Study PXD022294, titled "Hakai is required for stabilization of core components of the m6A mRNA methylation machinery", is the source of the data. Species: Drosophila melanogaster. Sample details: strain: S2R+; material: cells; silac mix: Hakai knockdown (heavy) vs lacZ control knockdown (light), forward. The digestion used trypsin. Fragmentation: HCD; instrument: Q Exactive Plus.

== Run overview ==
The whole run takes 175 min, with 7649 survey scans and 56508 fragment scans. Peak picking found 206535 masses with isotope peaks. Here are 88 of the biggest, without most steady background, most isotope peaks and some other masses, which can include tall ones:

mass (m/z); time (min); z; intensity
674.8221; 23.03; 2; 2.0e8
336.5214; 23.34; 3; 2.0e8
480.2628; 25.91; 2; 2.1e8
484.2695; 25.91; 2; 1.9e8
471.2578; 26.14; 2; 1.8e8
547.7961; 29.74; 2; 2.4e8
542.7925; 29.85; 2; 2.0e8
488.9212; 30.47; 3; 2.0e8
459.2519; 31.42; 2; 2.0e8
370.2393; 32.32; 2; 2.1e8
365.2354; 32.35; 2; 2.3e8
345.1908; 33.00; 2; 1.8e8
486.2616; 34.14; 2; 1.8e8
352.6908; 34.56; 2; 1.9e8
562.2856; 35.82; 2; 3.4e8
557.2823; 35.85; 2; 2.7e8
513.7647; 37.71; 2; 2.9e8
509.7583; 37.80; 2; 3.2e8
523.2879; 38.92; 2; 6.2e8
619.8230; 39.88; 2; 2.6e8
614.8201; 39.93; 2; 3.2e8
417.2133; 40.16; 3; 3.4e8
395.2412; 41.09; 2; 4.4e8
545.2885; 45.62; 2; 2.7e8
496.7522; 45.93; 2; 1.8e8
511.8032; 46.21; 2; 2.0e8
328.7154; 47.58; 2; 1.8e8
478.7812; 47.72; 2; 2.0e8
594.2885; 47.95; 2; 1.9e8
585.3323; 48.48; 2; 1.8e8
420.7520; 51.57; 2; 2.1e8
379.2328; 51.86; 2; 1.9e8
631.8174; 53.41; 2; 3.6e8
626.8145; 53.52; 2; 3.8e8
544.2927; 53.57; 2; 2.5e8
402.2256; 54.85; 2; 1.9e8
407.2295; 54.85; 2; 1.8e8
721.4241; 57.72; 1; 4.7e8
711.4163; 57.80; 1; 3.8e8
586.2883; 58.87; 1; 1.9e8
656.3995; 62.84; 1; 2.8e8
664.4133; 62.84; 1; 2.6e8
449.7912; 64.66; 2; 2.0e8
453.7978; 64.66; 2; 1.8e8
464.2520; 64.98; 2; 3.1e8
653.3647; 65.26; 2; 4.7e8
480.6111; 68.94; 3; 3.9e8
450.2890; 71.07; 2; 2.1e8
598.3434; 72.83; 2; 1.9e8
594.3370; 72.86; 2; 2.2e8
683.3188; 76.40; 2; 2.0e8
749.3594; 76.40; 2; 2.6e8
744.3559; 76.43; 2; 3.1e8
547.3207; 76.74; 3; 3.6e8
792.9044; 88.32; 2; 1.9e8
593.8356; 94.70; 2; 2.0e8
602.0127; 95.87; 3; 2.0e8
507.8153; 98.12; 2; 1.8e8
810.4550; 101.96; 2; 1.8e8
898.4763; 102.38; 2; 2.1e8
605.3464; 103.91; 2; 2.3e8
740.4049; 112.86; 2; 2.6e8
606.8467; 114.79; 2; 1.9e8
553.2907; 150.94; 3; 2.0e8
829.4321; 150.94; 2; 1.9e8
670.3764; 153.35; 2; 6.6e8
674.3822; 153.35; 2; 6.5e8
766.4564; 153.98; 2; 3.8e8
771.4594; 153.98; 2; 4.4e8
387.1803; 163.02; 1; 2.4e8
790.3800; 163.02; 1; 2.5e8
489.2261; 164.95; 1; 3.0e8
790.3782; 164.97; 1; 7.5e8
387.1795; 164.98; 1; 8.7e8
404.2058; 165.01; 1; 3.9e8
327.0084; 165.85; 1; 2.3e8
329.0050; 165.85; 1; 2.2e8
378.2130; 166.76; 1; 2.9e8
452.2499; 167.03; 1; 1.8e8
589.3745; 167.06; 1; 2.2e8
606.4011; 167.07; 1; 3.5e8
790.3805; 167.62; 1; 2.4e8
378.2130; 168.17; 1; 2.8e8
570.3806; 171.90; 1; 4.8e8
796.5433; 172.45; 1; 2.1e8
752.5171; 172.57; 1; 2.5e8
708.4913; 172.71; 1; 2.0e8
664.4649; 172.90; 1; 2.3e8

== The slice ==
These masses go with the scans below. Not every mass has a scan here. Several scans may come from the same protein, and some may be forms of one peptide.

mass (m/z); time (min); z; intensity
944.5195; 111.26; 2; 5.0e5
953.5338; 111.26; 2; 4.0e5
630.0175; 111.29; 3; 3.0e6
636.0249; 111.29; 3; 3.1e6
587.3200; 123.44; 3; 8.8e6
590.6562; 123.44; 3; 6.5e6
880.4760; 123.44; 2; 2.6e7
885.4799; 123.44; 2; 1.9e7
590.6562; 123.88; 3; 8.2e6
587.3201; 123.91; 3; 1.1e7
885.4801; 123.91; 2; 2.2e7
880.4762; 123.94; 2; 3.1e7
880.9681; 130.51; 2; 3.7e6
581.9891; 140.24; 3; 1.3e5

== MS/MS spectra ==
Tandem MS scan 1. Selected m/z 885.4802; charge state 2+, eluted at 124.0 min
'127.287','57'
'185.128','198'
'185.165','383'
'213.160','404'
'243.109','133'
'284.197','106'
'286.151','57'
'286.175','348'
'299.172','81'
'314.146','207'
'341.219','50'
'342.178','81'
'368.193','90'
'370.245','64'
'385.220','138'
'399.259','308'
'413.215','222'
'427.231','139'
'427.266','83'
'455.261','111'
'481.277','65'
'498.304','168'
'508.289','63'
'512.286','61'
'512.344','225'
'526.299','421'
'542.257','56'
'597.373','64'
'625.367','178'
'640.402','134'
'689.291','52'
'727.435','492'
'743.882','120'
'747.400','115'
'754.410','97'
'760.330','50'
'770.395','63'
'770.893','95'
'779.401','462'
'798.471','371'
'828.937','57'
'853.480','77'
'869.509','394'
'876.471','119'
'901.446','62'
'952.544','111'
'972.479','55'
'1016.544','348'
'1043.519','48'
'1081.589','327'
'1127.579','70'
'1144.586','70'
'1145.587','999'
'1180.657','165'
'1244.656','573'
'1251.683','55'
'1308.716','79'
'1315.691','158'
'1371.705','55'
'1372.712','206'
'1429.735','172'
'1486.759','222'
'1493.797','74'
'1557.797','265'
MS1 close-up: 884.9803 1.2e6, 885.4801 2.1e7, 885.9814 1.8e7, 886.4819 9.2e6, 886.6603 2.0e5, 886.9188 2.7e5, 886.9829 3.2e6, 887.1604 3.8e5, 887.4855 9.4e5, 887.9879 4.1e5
Labelled peaks: 1145.587: y10, 1244.656: y11, 727.435: y6, 779.401: y16^2, 526.299: b7, 213.160: b2, 869.509: y8, 185.165: a2, 798.471: y7, 1016.544: y9, 286.175: y2, 1081.589: y10-64, 399.259: y3, 1557.797: y16, 512.344: y4, 1486.759: y15, 1372.712: y13, 185.128: y1, 625.367: b8, 1429.735: y14, 498.304: a7, 1180.657: y11-64, 1315.691: y12, 640.402: y5, 243.109: int AGGG, 743.882: y15^2, 876.471: precursor-18^2, 747.400: y16-64^2, 952.544: y9-64, 455.261: b6, 284.197: b3, 754.410: b9, 770.893: y16-17^2, 427.266: a6, 1308.716: y13-64, 853.480: precursor-64^2, 1493.797: y16-64, 1127.579: y10-18, 597.373: a8, 508.289: b7-18, 770.395: y16-18^2, 901.446: b10, 828.937: y17^2, 1371.705: b15, 972.479: b11, 341.219: b4, 1043.519: b12
Peptide call: LVAGGGAVEM[Oxidation]AASQLLTR[Label:13C(6)15N(4)] 0.99
Protein: T-complex protein 1 subunit gamma (CCT3, P48605)

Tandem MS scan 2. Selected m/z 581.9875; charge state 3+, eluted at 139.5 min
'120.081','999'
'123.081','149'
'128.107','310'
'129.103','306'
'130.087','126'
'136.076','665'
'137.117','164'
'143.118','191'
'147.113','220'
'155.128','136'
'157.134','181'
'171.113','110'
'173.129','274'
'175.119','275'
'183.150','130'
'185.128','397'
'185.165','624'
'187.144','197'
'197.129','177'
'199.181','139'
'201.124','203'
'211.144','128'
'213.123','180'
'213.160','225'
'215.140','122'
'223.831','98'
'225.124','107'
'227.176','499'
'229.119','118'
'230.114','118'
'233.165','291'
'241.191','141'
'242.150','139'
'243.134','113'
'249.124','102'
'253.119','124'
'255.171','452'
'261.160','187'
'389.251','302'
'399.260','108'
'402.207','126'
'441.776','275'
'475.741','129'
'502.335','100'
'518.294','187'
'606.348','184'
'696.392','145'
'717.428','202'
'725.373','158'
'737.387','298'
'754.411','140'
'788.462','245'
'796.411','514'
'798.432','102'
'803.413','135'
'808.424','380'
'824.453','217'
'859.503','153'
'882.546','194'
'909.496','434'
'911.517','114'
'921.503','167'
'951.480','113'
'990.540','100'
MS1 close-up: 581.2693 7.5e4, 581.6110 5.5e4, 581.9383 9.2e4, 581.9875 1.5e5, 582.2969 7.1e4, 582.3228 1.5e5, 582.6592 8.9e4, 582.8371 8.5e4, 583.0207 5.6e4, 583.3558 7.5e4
Compared with scan 1, this peptide measures about 26.01 Da lighter. Shared peaks include that scan's b2 and b9. Moved by the same mass: scan 1's y9 to 990.540.
Labelled peaks: 185.165: a2, 389.251: y3, 175.119: y1, 788.462: y7, 213.160: b2, 717.428: y6, 859.503: y8, 754.411: b9, 502.335: y4, 990.540: y9
Peptide call: LVAGGGAVEMAASQLLTR 0.90
Protein: T-complex protein 1 subunit gamma (CCT3, P48605)

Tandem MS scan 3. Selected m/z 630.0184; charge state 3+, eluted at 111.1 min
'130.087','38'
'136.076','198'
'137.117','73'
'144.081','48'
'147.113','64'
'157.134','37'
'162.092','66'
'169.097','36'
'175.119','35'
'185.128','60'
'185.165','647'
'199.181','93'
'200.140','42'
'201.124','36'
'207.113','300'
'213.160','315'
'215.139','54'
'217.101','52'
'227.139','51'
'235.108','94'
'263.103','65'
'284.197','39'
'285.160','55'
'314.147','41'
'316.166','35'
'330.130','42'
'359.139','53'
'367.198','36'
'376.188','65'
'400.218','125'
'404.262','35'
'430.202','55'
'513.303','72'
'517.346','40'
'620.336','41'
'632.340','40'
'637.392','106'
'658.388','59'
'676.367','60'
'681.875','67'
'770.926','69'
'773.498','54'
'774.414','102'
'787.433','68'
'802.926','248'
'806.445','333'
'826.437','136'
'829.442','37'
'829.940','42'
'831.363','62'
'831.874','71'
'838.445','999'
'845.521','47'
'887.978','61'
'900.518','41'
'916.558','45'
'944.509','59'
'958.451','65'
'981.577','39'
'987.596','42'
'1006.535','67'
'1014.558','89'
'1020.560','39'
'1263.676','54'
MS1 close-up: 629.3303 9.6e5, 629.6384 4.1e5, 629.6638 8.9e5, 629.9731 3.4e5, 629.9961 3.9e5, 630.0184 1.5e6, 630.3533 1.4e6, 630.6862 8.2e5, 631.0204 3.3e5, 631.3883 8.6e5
Relative to scan 1, the neutral mass is about 118.09 Da heavier. The peaks in common include that scan's b2 and b3. Moved by the same mass: scan 1's y2 to 404.262 (y3 here), y3 to 517.346 (y4 here), y6 to 845.521 (y7 here), y7 to 916.558 (y8 here), y8 to 987.596 (y9 here).
Labelled peaks: 838.445: y17^2, 185.165: a2, 806.445: y17-64^2, 213.160: b2, 802.926: y16^2, 400.218: int ASQL, 774.414: y15^2, 770.926: y16-64^2, 681.875: y12^2, 147.113: y1, 887.978: y18^2, 1263.676: y11, 215.139: int LT, 845.521: y7, 916.558: y8, 829.940: y17-18^2 iso1, 987.596: y9, 517.346: y4, 632.340: y11^2, 284.197: b3, 130.087: y1-17, 829.442: y17-18^2, 404.262: y3
Peptide call: LVAGGGAVEM[Oxidation]AASQLLTRK 0.99
Protein: T-complex protein 1 subunit gamma (CCT3, P48605)

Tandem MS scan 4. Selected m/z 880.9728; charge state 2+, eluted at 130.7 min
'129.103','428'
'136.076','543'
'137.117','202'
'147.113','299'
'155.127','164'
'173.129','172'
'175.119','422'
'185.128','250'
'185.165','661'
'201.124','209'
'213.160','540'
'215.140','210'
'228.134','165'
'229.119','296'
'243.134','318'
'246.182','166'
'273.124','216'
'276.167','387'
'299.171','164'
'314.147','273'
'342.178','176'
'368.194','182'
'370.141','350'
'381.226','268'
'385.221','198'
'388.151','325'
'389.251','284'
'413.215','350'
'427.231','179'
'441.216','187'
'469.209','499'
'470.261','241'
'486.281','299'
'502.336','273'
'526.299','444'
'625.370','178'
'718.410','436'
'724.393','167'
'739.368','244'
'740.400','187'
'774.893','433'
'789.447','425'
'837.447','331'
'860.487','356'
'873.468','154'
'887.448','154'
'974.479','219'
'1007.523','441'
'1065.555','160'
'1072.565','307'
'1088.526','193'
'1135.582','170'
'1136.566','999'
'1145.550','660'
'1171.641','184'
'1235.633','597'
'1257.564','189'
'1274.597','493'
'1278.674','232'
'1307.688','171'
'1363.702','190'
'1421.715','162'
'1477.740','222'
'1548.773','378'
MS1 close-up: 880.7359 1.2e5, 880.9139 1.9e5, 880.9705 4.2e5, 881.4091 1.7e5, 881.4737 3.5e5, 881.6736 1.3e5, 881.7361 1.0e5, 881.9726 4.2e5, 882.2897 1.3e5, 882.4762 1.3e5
Relative to scan 1, this peptide measures about 9.01 Da lighter. Shared peaks include scan 1's b2, b7 and b8. Shifted by that mass: scan 1's y6 to 718.410, y7 to 789.447, y8 to 860.487, y9 to 1007.523, y10 to 1136.566.
Labelled peaks: 1136.566: y10, 185.165: a2, 1235.633: y11, 213.160: b2, 526.299: b7, 1007.523: y9, 718.410: y6, 774.893: y16^2, 789.447: y7, 175.119: y1, 276.167: y2, 1548.773: y16, 860.487: y8, 837.447: b10-64, 243.134: int Q[Deamidated]L, 1072.565: y10-64, 229.119: int VE, 389.251: y3, 502.336: y4, 739.368: y15^2, 1477.740: y15, 215.140: int LT, 201.124: int VE-28, 1363.702: y13, 1171.641: y11-64, 625.370: b8, 228.134: int VAG
Peptide call: LVAGGGAVEM[Oxidation]AASQ[Deamidated]LLTR 0.90
Protein: T-complex protein 1 subunit gamma (CCT3, P48605)

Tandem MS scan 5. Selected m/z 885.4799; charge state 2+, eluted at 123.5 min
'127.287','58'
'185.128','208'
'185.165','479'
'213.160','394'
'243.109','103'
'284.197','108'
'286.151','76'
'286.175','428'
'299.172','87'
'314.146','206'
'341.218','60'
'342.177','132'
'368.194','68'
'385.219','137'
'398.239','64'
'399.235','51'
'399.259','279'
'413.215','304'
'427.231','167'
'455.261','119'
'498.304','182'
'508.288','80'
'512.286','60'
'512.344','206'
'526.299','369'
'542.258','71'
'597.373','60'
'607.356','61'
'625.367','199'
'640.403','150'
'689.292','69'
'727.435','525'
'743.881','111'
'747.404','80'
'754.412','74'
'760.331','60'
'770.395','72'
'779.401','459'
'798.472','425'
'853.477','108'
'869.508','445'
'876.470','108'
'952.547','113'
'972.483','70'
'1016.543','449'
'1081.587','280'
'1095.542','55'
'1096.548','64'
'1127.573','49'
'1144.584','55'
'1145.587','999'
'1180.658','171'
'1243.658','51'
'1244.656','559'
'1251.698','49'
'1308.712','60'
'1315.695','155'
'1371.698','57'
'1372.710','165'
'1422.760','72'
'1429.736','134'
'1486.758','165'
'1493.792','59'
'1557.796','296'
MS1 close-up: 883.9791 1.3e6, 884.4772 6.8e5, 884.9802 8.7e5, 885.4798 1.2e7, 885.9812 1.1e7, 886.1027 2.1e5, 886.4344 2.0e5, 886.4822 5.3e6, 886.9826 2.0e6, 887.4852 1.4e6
The same precursor as scan 1 and at about the same time. The peaks in common include that scan's y11, y12, y13, y14, y15, y15^2, y16 and y16^2.
Labelled peaks: 1145.587: y10, 1244.656: y11, 727.435: y6, 185.165: a2, 779.401: y16^2, 1016.543: y9, 869.508: y8, 286.175: y2, 798.472: y7, 213.160: b2, 526.299: b7, 1557.796: y16, 1081.587: y10-64, 399.259: y3, 185.128: y1, 512.344: y4, 625.367: b8, 498.304: a7, 1180.658: y11-64, 1372.710: y13, 1486.758: y15, 1315.695: y12, 640.403: y5, 1429.736: y14, 455.261: b6, 952.547: y9-64, 743.881: y15^2, 284.197: b3, 853.477: precursor-64^2, 876.470: precursor-18^2, 243.109: int AGGG, 508.288: b7-18, 747.404: y16-64^2, 754.412: b9, 1422.760: y15-64, 770.395: y16-18^2, 972.483: b11, 398.239: b5, 607.356: b8-18, 341.218: b4, 1308.712: y13-64, 597.373: a8, 1493.792: y16-64, 1371.698: b15, 1251.698: y12-64, 1127.573: y10-18
Peptide call: LVAGGGAVEM[Oxidation]AASQLLTR[Label:13C(6)15N(4)] 0.99
Protein: T-complex protein 1 subunit gamma (CCT3, P48605)

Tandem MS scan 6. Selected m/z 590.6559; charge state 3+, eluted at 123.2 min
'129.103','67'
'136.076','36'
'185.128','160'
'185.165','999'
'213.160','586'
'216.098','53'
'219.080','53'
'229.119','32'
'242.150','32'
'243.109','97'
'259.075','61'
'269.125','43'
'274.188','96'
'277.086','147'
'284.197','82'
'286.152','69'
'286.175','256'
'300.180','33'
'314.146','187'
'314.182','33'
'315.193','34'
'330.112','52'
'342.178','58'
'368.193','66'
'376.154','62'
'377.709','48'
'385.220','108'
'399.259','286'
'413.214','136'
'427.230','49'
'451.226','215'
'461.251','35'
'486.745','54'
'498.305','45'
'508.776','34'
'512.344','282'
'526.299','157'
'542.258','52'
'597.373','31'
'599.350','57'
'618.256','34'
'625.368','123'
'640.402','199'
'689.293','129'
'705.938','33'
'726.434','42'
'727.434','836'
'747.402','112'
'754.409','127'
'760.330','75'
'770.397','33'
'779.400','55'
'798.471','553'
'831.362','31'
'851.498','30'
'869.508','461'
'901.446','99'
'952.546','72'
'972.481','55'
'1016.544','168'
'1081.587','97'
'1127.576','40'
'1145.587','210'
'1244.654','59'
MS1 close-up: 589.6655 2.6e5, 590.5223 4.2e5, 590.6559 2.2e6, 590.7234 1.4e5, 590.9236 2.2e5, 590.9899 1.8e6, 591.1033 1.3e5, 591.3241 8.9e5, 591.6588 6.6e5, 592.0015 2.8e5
The same neutral mass as scan 1, in a different charge state. The peaks in common include that scan's y5, y6, y7, y8, y9, y10, y11 and y16^2.
Labelled peaks: 185.165: a2, 727.434: y6, 213.160: b2, 798.471: y7, 869.508: y8, 399.259: y3, 512.344: y4, 286.175: y2, 1145.587: y10, 640.402: y5, 1016.544: y9, 185.128: y1, 526.299: b7, 277.086: int EM[Oxidation], 754.409: b9, 625.368: b8, 747.402: y16-64^2, 901.446: b10, 1081.587: y10-64, 243.109: int AGGG, 284.197: b3, 952.546: y9-64, 376.154: int VEM[Oxidation], 259.075: int EM[Oxidation]-18, 1244.654: y11, 972.481: b11, 779.400: y16^2, 219.080: int M[Oxidation]A, 216.098: int SQ, 498.305: a7, 1127.576: y10-18, 508.776: y9^2, 770.397: y16-18^2, 229.119: int VE, 242.150: int QL, 597.373: a8, 851.498: y8-18
Peptide call: LVAGGGAVEM[Oxidation]AASQLLTR[Label:13C(6)15N(4)] 0.99
Protein: T-complex protein 1 subunit gamma (CCT3, P48605)

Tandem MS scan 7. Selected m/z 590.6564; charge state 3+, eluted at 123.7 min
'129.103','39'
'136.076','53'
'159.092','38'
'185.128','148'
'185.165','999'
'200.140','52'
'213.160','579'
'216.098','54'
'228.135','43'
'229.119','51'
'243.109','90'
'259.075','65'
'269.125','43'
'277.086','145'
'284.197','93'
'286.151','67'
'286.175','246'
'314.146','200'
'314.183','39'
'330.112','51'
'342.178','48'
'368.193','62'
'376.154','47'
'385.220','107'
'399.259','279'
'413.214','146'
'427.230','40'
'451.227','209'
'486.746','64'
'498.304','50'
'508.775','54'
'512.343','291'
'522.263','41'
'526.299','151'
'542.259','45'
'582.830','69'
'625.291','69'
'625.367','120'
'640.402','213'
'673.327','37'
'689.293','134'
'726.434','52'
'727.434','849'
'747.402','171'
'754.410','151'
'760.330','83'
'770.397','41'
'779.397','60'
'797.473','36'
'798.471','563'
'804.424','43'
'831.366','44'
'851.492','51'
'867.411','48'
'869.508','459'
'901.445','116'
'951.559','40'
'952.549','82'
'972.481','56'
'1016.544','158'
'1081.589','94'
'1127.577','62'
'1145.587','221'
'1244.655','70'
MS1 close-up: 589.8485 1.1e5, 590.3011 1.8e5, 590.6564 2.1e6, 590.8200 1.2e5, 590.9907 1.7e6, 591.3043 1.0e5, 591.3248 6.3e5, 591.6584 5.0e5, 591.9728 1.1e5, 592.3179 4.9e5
Same precursor as scan 6 and at about the same time. Shared peaks include scan 6's y6, y7, y8, y9, y9^2, y10, y11 and y16^2.
Labelled peaks: 185.165: a2, 727.434: y6, 213.160: b2, 798.471: y7, 869.508: y8, 512.343: y4, 399.259: y3, 286.175: y2, 1145.587: y10, 640.402: y5, 747.402: y16-64^2, 1016.544: y9, 526.299: b7, 754.410: b9, 185.128: y1, 277.086: int EM[Oxidation], 625.367: b8, 901.445: b10, 1081.589: y10-64, 284.197: b3, 243.109: int AGGG, 952.549: y9-64, 1244.655: y11, 259.075: int EM[Oxidation]-18, 1127.577: y10-18, 779.397: y16^2, 972.481: b11, 216.098: int SQ, 508.775: y9^2, 229.119: int VE, 851.492: y8-18, 498.304: a7, 376.154: int VEM[Oxidation], 228.135: int VAG, 770.397: y16-18^2
Peptide call: LVAGGGAVEM[Oxidation]AASQLLTR[Label:13C(6)15N(4)] 0.99
Protein: T-complex protein 1 subunit gamma (CCT3, P48605)

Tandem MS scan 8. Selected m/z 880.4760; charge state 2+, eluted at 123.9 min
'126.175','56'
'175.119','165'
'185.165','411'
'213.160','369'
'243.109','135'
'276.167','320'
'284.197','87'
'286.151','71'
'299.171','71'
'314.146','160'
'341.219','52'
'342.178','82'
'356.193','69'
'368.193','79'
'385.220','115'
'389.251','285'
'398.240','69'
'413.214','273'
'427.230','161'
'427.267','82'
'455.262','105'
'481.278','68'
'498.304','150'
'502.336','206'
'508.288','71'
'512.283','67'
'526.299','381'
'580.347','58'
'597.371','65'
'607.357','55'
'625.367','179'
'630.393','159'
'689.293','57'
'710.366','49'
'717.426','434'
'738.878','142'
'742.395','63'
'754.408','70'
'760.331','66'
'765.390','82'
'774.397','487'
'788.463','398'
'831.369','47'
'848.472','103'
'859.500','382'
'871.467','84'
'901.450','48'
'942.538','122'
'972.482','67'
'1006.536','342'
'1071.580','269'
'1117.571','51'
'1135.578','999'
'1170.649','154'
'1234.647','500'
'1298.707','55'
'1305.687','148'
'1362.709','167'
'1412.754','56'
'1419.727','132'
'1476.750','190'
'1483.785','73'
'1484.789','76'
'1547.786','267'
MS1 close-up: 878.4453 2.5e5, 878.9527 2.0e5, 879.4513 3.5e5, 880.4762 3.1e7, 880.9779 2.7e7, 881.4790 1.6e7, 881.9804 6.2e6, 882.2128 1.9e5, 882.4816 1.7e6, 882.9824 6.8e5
Compared with scan 4, the neutral mass is about 0.99 Da lighter. Shared peaks include scan 4's b2, b7, b8, y1, y2, y3 and y4. Moved by the same mass: that scan's y6 to 717.426, y7 to 788.463, y8 to 859.500, y9 to 1006.536, y10 to 1135.578.
Labelled peaks: 1135.578: y10, 1234.647: y11, 774.397: y16^2, 717.426: y6, 185.165: a2, 788.463: y7, 859.500: y8, 526.299: b7, 213.160: b2, 1006.536: y9, 276.167: y2, 389.251: y3, 1071.580: y10-64, 1547.786: y16, 502.336: y4, 1476.750: y15, 625.367: b8, 1362.709: y13, 175.119: y1, 630.393: y5, 1170.649: y11-64, 498.304: a7, 1305.687: y12, 738.878: y15^2, 243.109: int AGGG, 1419.727: y14, 942.538: y9-64, 455.262: b6, 848.472: precursor-64^2, 284.197: b3, 871.467: precursor-18^2, 765.390: y16-18^2, 427.267: a6, 1484.789: b16, 1483.785: y16-64, 508.288: b7-18, 754.408: b9, 398.240: b5, 972.482: b11, 597.371: a8, 742.395: y16-64^2, 1412.754: y15-64, 607.357: b8-18, 1298.707: y13-64, 341.219: b4, 1117.571: y10-18, 710.366: y14^2, 901.450: b10
Peptide call: LVAGGGAVEM[Oxidation]AASQLLTR 0.99
Protein: T-complex protein 1 subunit gamma (CCT3, P48605)

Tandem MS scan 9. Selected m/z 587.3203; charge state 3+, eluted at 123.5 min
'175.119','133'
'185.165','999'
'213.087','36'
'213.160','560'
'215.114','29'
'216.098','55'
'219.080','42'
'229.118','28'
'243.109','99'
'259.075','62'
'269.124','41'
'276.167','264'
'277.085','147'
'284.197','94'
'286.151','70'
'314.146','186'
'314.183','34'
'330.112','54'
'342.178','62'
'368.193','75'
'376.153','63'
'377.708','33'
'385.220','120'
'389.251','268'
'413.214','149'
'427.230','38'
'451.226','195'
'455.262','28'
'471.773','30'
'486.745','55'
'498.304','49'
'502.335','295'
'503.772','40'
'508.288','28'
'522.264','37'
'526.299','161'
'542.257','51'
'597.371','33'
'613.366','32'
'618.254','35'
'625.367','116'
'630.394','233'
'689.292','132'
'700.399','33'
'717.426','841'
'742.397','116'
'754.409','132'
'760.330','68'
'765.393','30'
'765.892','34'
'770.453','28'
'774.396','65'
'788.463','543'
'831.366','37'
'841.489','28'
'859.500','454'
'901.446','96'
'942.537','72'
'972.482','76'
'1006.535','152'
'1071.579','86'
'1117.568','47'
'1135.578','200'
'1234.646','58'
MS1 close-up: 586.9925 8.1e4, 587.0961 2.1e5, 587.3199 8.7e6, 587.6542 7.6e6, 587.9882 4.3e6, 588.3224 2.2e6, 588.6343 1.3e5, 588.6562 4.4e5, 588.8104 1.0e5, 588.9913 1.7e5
The same neutral mass as scan 8, in a different charge state and at about the same time. Shared peaks include that scan's y5, y6, y7, y8, y9, y10, y11 and y16^2.
Labelled peaks: 185.165: a2, 717.426: y6, 213.160: b2, 788.463: y7, 859.500: y8, 502.335: y4, 389.251: y3, 276.167: y2, 630.394: y5, 1135.578: y10, 526.299: b7, 1006.535: y9, 277.085: int EM[Oxidation], 175.119: y1, 754.409: b9, 742.397: y16-64^2, 625.367: b8, 243.109: int AGGG, 901.446: b10, 284.197: b3, 1071.579: y10-64, 972.482: b11, 942.537: y9-64, 774.396: y16^2, 376.153: int VEM[Oxidation], 259.075: int EM[Oxidation]-18, 1234.646: y11, 216.098: int SQ, 498.304: a7, 1117.568: y10-18, 219.080: int M[Oxidation]A, 503.772: y9^2, 765.892: y16-18^2 iso1, 700.399: y6-17, 597.371: a8, 613.366: y5-17, 765.393: y16-18^2, 471.773: y9-64^2, 229.118: int VE, 841.489: y8-18, 508.288: b7-18, 770.453: y7-18, 455.262: b6
Peptide call: LVAGGGAVEM[Oxidation]AASQLLTR 0.99
Protein: T-complex protein 1 subunit gamma (CCT3, P48605)

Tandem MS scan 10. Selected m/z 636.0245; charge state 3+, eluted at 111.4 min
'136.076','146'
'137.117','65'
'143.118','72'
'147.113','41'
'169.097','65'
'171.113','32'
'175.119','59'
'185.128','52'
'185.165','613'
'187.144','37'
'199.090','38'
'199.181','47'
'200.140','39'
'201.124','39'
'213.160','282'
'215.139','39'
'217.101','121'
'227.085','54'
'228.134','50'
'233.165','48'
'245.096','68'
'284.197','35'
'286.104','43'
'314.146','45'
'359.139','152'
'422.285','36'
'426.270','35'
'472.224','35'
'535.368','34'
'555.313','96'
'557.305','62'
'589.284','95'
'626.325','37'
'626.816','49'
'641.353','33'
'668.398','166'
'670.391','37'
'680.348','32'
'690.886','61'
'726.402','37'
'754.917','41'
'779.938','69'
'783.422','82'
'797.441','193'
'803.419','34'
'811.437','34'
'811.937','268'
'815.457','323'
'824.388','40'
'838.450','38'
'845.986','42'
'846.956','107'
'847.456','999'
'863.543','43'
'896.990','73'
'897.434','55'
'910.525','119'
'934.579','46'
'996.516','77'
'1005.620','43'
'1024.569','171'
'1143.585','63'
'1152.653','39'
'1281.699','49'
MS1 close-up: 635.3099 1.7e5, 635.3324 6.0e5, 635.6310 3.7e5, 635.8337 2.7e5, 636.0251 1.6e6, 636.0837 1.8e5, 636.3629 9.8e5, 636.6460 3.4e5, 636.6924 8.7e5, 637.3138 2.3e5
Relative to scan 3, this peptide measures about 18.02 Da heavier. The peaks in common include scan 3's b2 and b3. Shifted by that mass: that scan's y3 to 422.285, y4 to 535.368, y7 to 863.543, y8 to 934.579, y9 to 1005.620.
Labelled peaks: 847.456: y17^2, 185.165: a2, 815.457: y17-64^2, 213.160: b2, 811.937: y16^2, 783.422: y15^2, 896.990: y18^2, 143.118: int VA-28, 779.938: y16-64^2, 137.117: y1-18, 690.886: y12^2, 228.134: int VAG, 1281.699: y11, 934.579: y8, 863.543: y7, 1005.620: y9, 754.917: y14^2, 215.139: int LT, 1152.653: y10, 838.450: y17-18^2, 726.402: y13^2, 187.144: int LT-28, 422.285: y3, 284.197: b3, 803.419: y16-17^2, 535.368: y4, 641.353: y11^2, 171.113: int VA
Peptide call: LVAGGGAVEM[Oxidation]AASQLLTR[Label:13C(6)15N(4)]K[Label:13C(6)15N(2)] 0.99
Protein: T-complex protein 1 subunit gamma (CCT3, P48605)

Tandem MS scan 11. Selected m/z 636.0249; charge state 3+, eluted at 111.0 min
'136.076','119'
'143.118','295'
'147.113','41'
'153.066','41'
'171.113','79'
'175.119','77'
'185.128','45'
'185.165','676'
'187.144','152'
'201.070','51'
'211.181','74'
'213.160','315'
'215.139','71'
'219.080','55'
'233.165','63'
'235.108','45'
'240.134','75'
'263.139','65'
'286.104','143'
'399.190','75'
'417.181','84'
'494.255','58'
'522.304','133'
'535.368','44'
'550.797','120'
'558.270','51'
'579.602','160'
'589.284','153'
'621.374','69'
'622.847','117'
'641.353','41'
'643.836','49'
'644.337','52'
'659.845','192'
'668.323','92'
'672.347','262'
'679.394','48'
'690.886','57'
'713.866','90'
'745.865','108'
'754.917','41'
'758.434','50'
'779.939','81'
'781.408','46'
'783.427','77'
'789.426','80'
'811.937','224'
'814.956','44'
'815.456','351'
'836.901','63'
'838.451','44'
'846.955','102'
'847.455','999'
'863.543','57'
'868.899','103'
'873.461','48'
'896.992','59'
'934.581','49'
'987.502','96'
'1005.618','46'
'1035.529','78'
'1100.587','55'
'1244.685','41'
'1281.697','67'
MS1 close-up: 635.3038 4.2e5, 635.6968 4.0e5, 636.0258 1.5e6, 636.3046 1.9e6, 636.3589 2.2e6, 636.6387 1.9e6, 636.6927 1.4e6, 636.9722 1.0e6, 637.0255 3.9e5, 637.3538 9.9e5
Same precursor as scan 10 and at about the same time. Shared peaks include that scan's y11, y11^2, y12^2, y14^2, y15^2, y16^2, y17^2 and y18^2.
Labelled peaks: 847.455: y17^2, 185.165: a2, 815.456: y17-64^2, 213.160: b2, 811.937: y16^2, 779.939: y16-64^2, 783.427: y15^2, 1281.697: y11, 896.992: y18^2, 863.543: y7, 690.886: y12^2, 934.581: y8, 1005.618: y9, 838.451: y17-18^2, 535.368: y4, 754.917: y14^2, 641.353: y11^2
Peptide call: LVAGGGAVEM[Oxidation]AASQLLTR[Label:13C(6)15N(4)]K[Label:13C(6)15N(2)] 0.99
Protein: T-complex protein 1 subunit gamma (CCT3, P48605)

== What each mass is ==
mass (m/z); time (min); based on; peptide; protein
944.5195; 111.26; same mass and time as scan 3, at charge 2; LVAGGGAVEM[Oxidation]AASQLLTRK; CCT3
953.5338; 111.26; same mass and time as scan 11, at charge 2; LVAGGGAVEM[Oxidation]AASQLLTR[Label:13C(6)15N(4)]K[Label:13C(6)15N(2)]; CCT3
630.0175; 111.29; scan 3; LVAGGGAVEM[Oxidation]AASQLLTRK; CCT3
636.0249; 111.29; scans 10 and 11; LVAGGGAVEM[Oxidation]AASQLLTR[Label:13C(6)15N(4)]K[Label:13C(6)15N(2)]; CCT3
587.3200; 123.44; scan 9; LVAGGGAVEM[Oxidation]AASQLLTR; CCT3
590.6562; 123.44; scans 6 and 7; LVAGGGAVEM[Oxidation]AASQLLTR[Label:13C(6)15N(4)]; CCT3
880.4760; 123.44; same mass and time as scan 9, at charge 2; LVAGGGAVEM[Oxidation]AASQLLTR; CCT3
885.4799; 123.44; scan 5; LVAGGGAVEM[Oxidation]AASQLLTR[Label:13C(6)15N(4)]; CCT3
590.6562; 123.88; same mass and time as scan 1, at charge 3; LVAGGGAVEM[Oxidation]AASQLLTR[Label:13C(6)15N(4)]; CCT3
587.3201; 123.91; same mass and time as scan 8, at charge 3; LVAGGGAVEM[Oxidation]AASQLLTR; CCT3
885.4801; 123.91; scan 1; LVAGGGAVEM[Oxidation]AASQLLTR[Label:13C(6)15N(4)]; CCT3
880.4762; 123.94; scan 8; LVAGGGAVEM[Oxidation]AASQLLTR; CCT3
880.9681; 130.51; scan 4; LVAGGGAVEM[Oxidation]AASQ[Deamidated]LLTR; CCT3
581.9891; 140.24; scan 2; LVAGGGAVEMAASQLLTR; CCT3

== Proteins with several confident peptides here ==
- Scans 1, 2, 3, 4, 5, 6, 7, 8, 9, 10 and 11: 2 peptides of T-complex protein 1 subunit gamma (CCT3, P48605). These scans cover residues 409-427 of its 544 residues.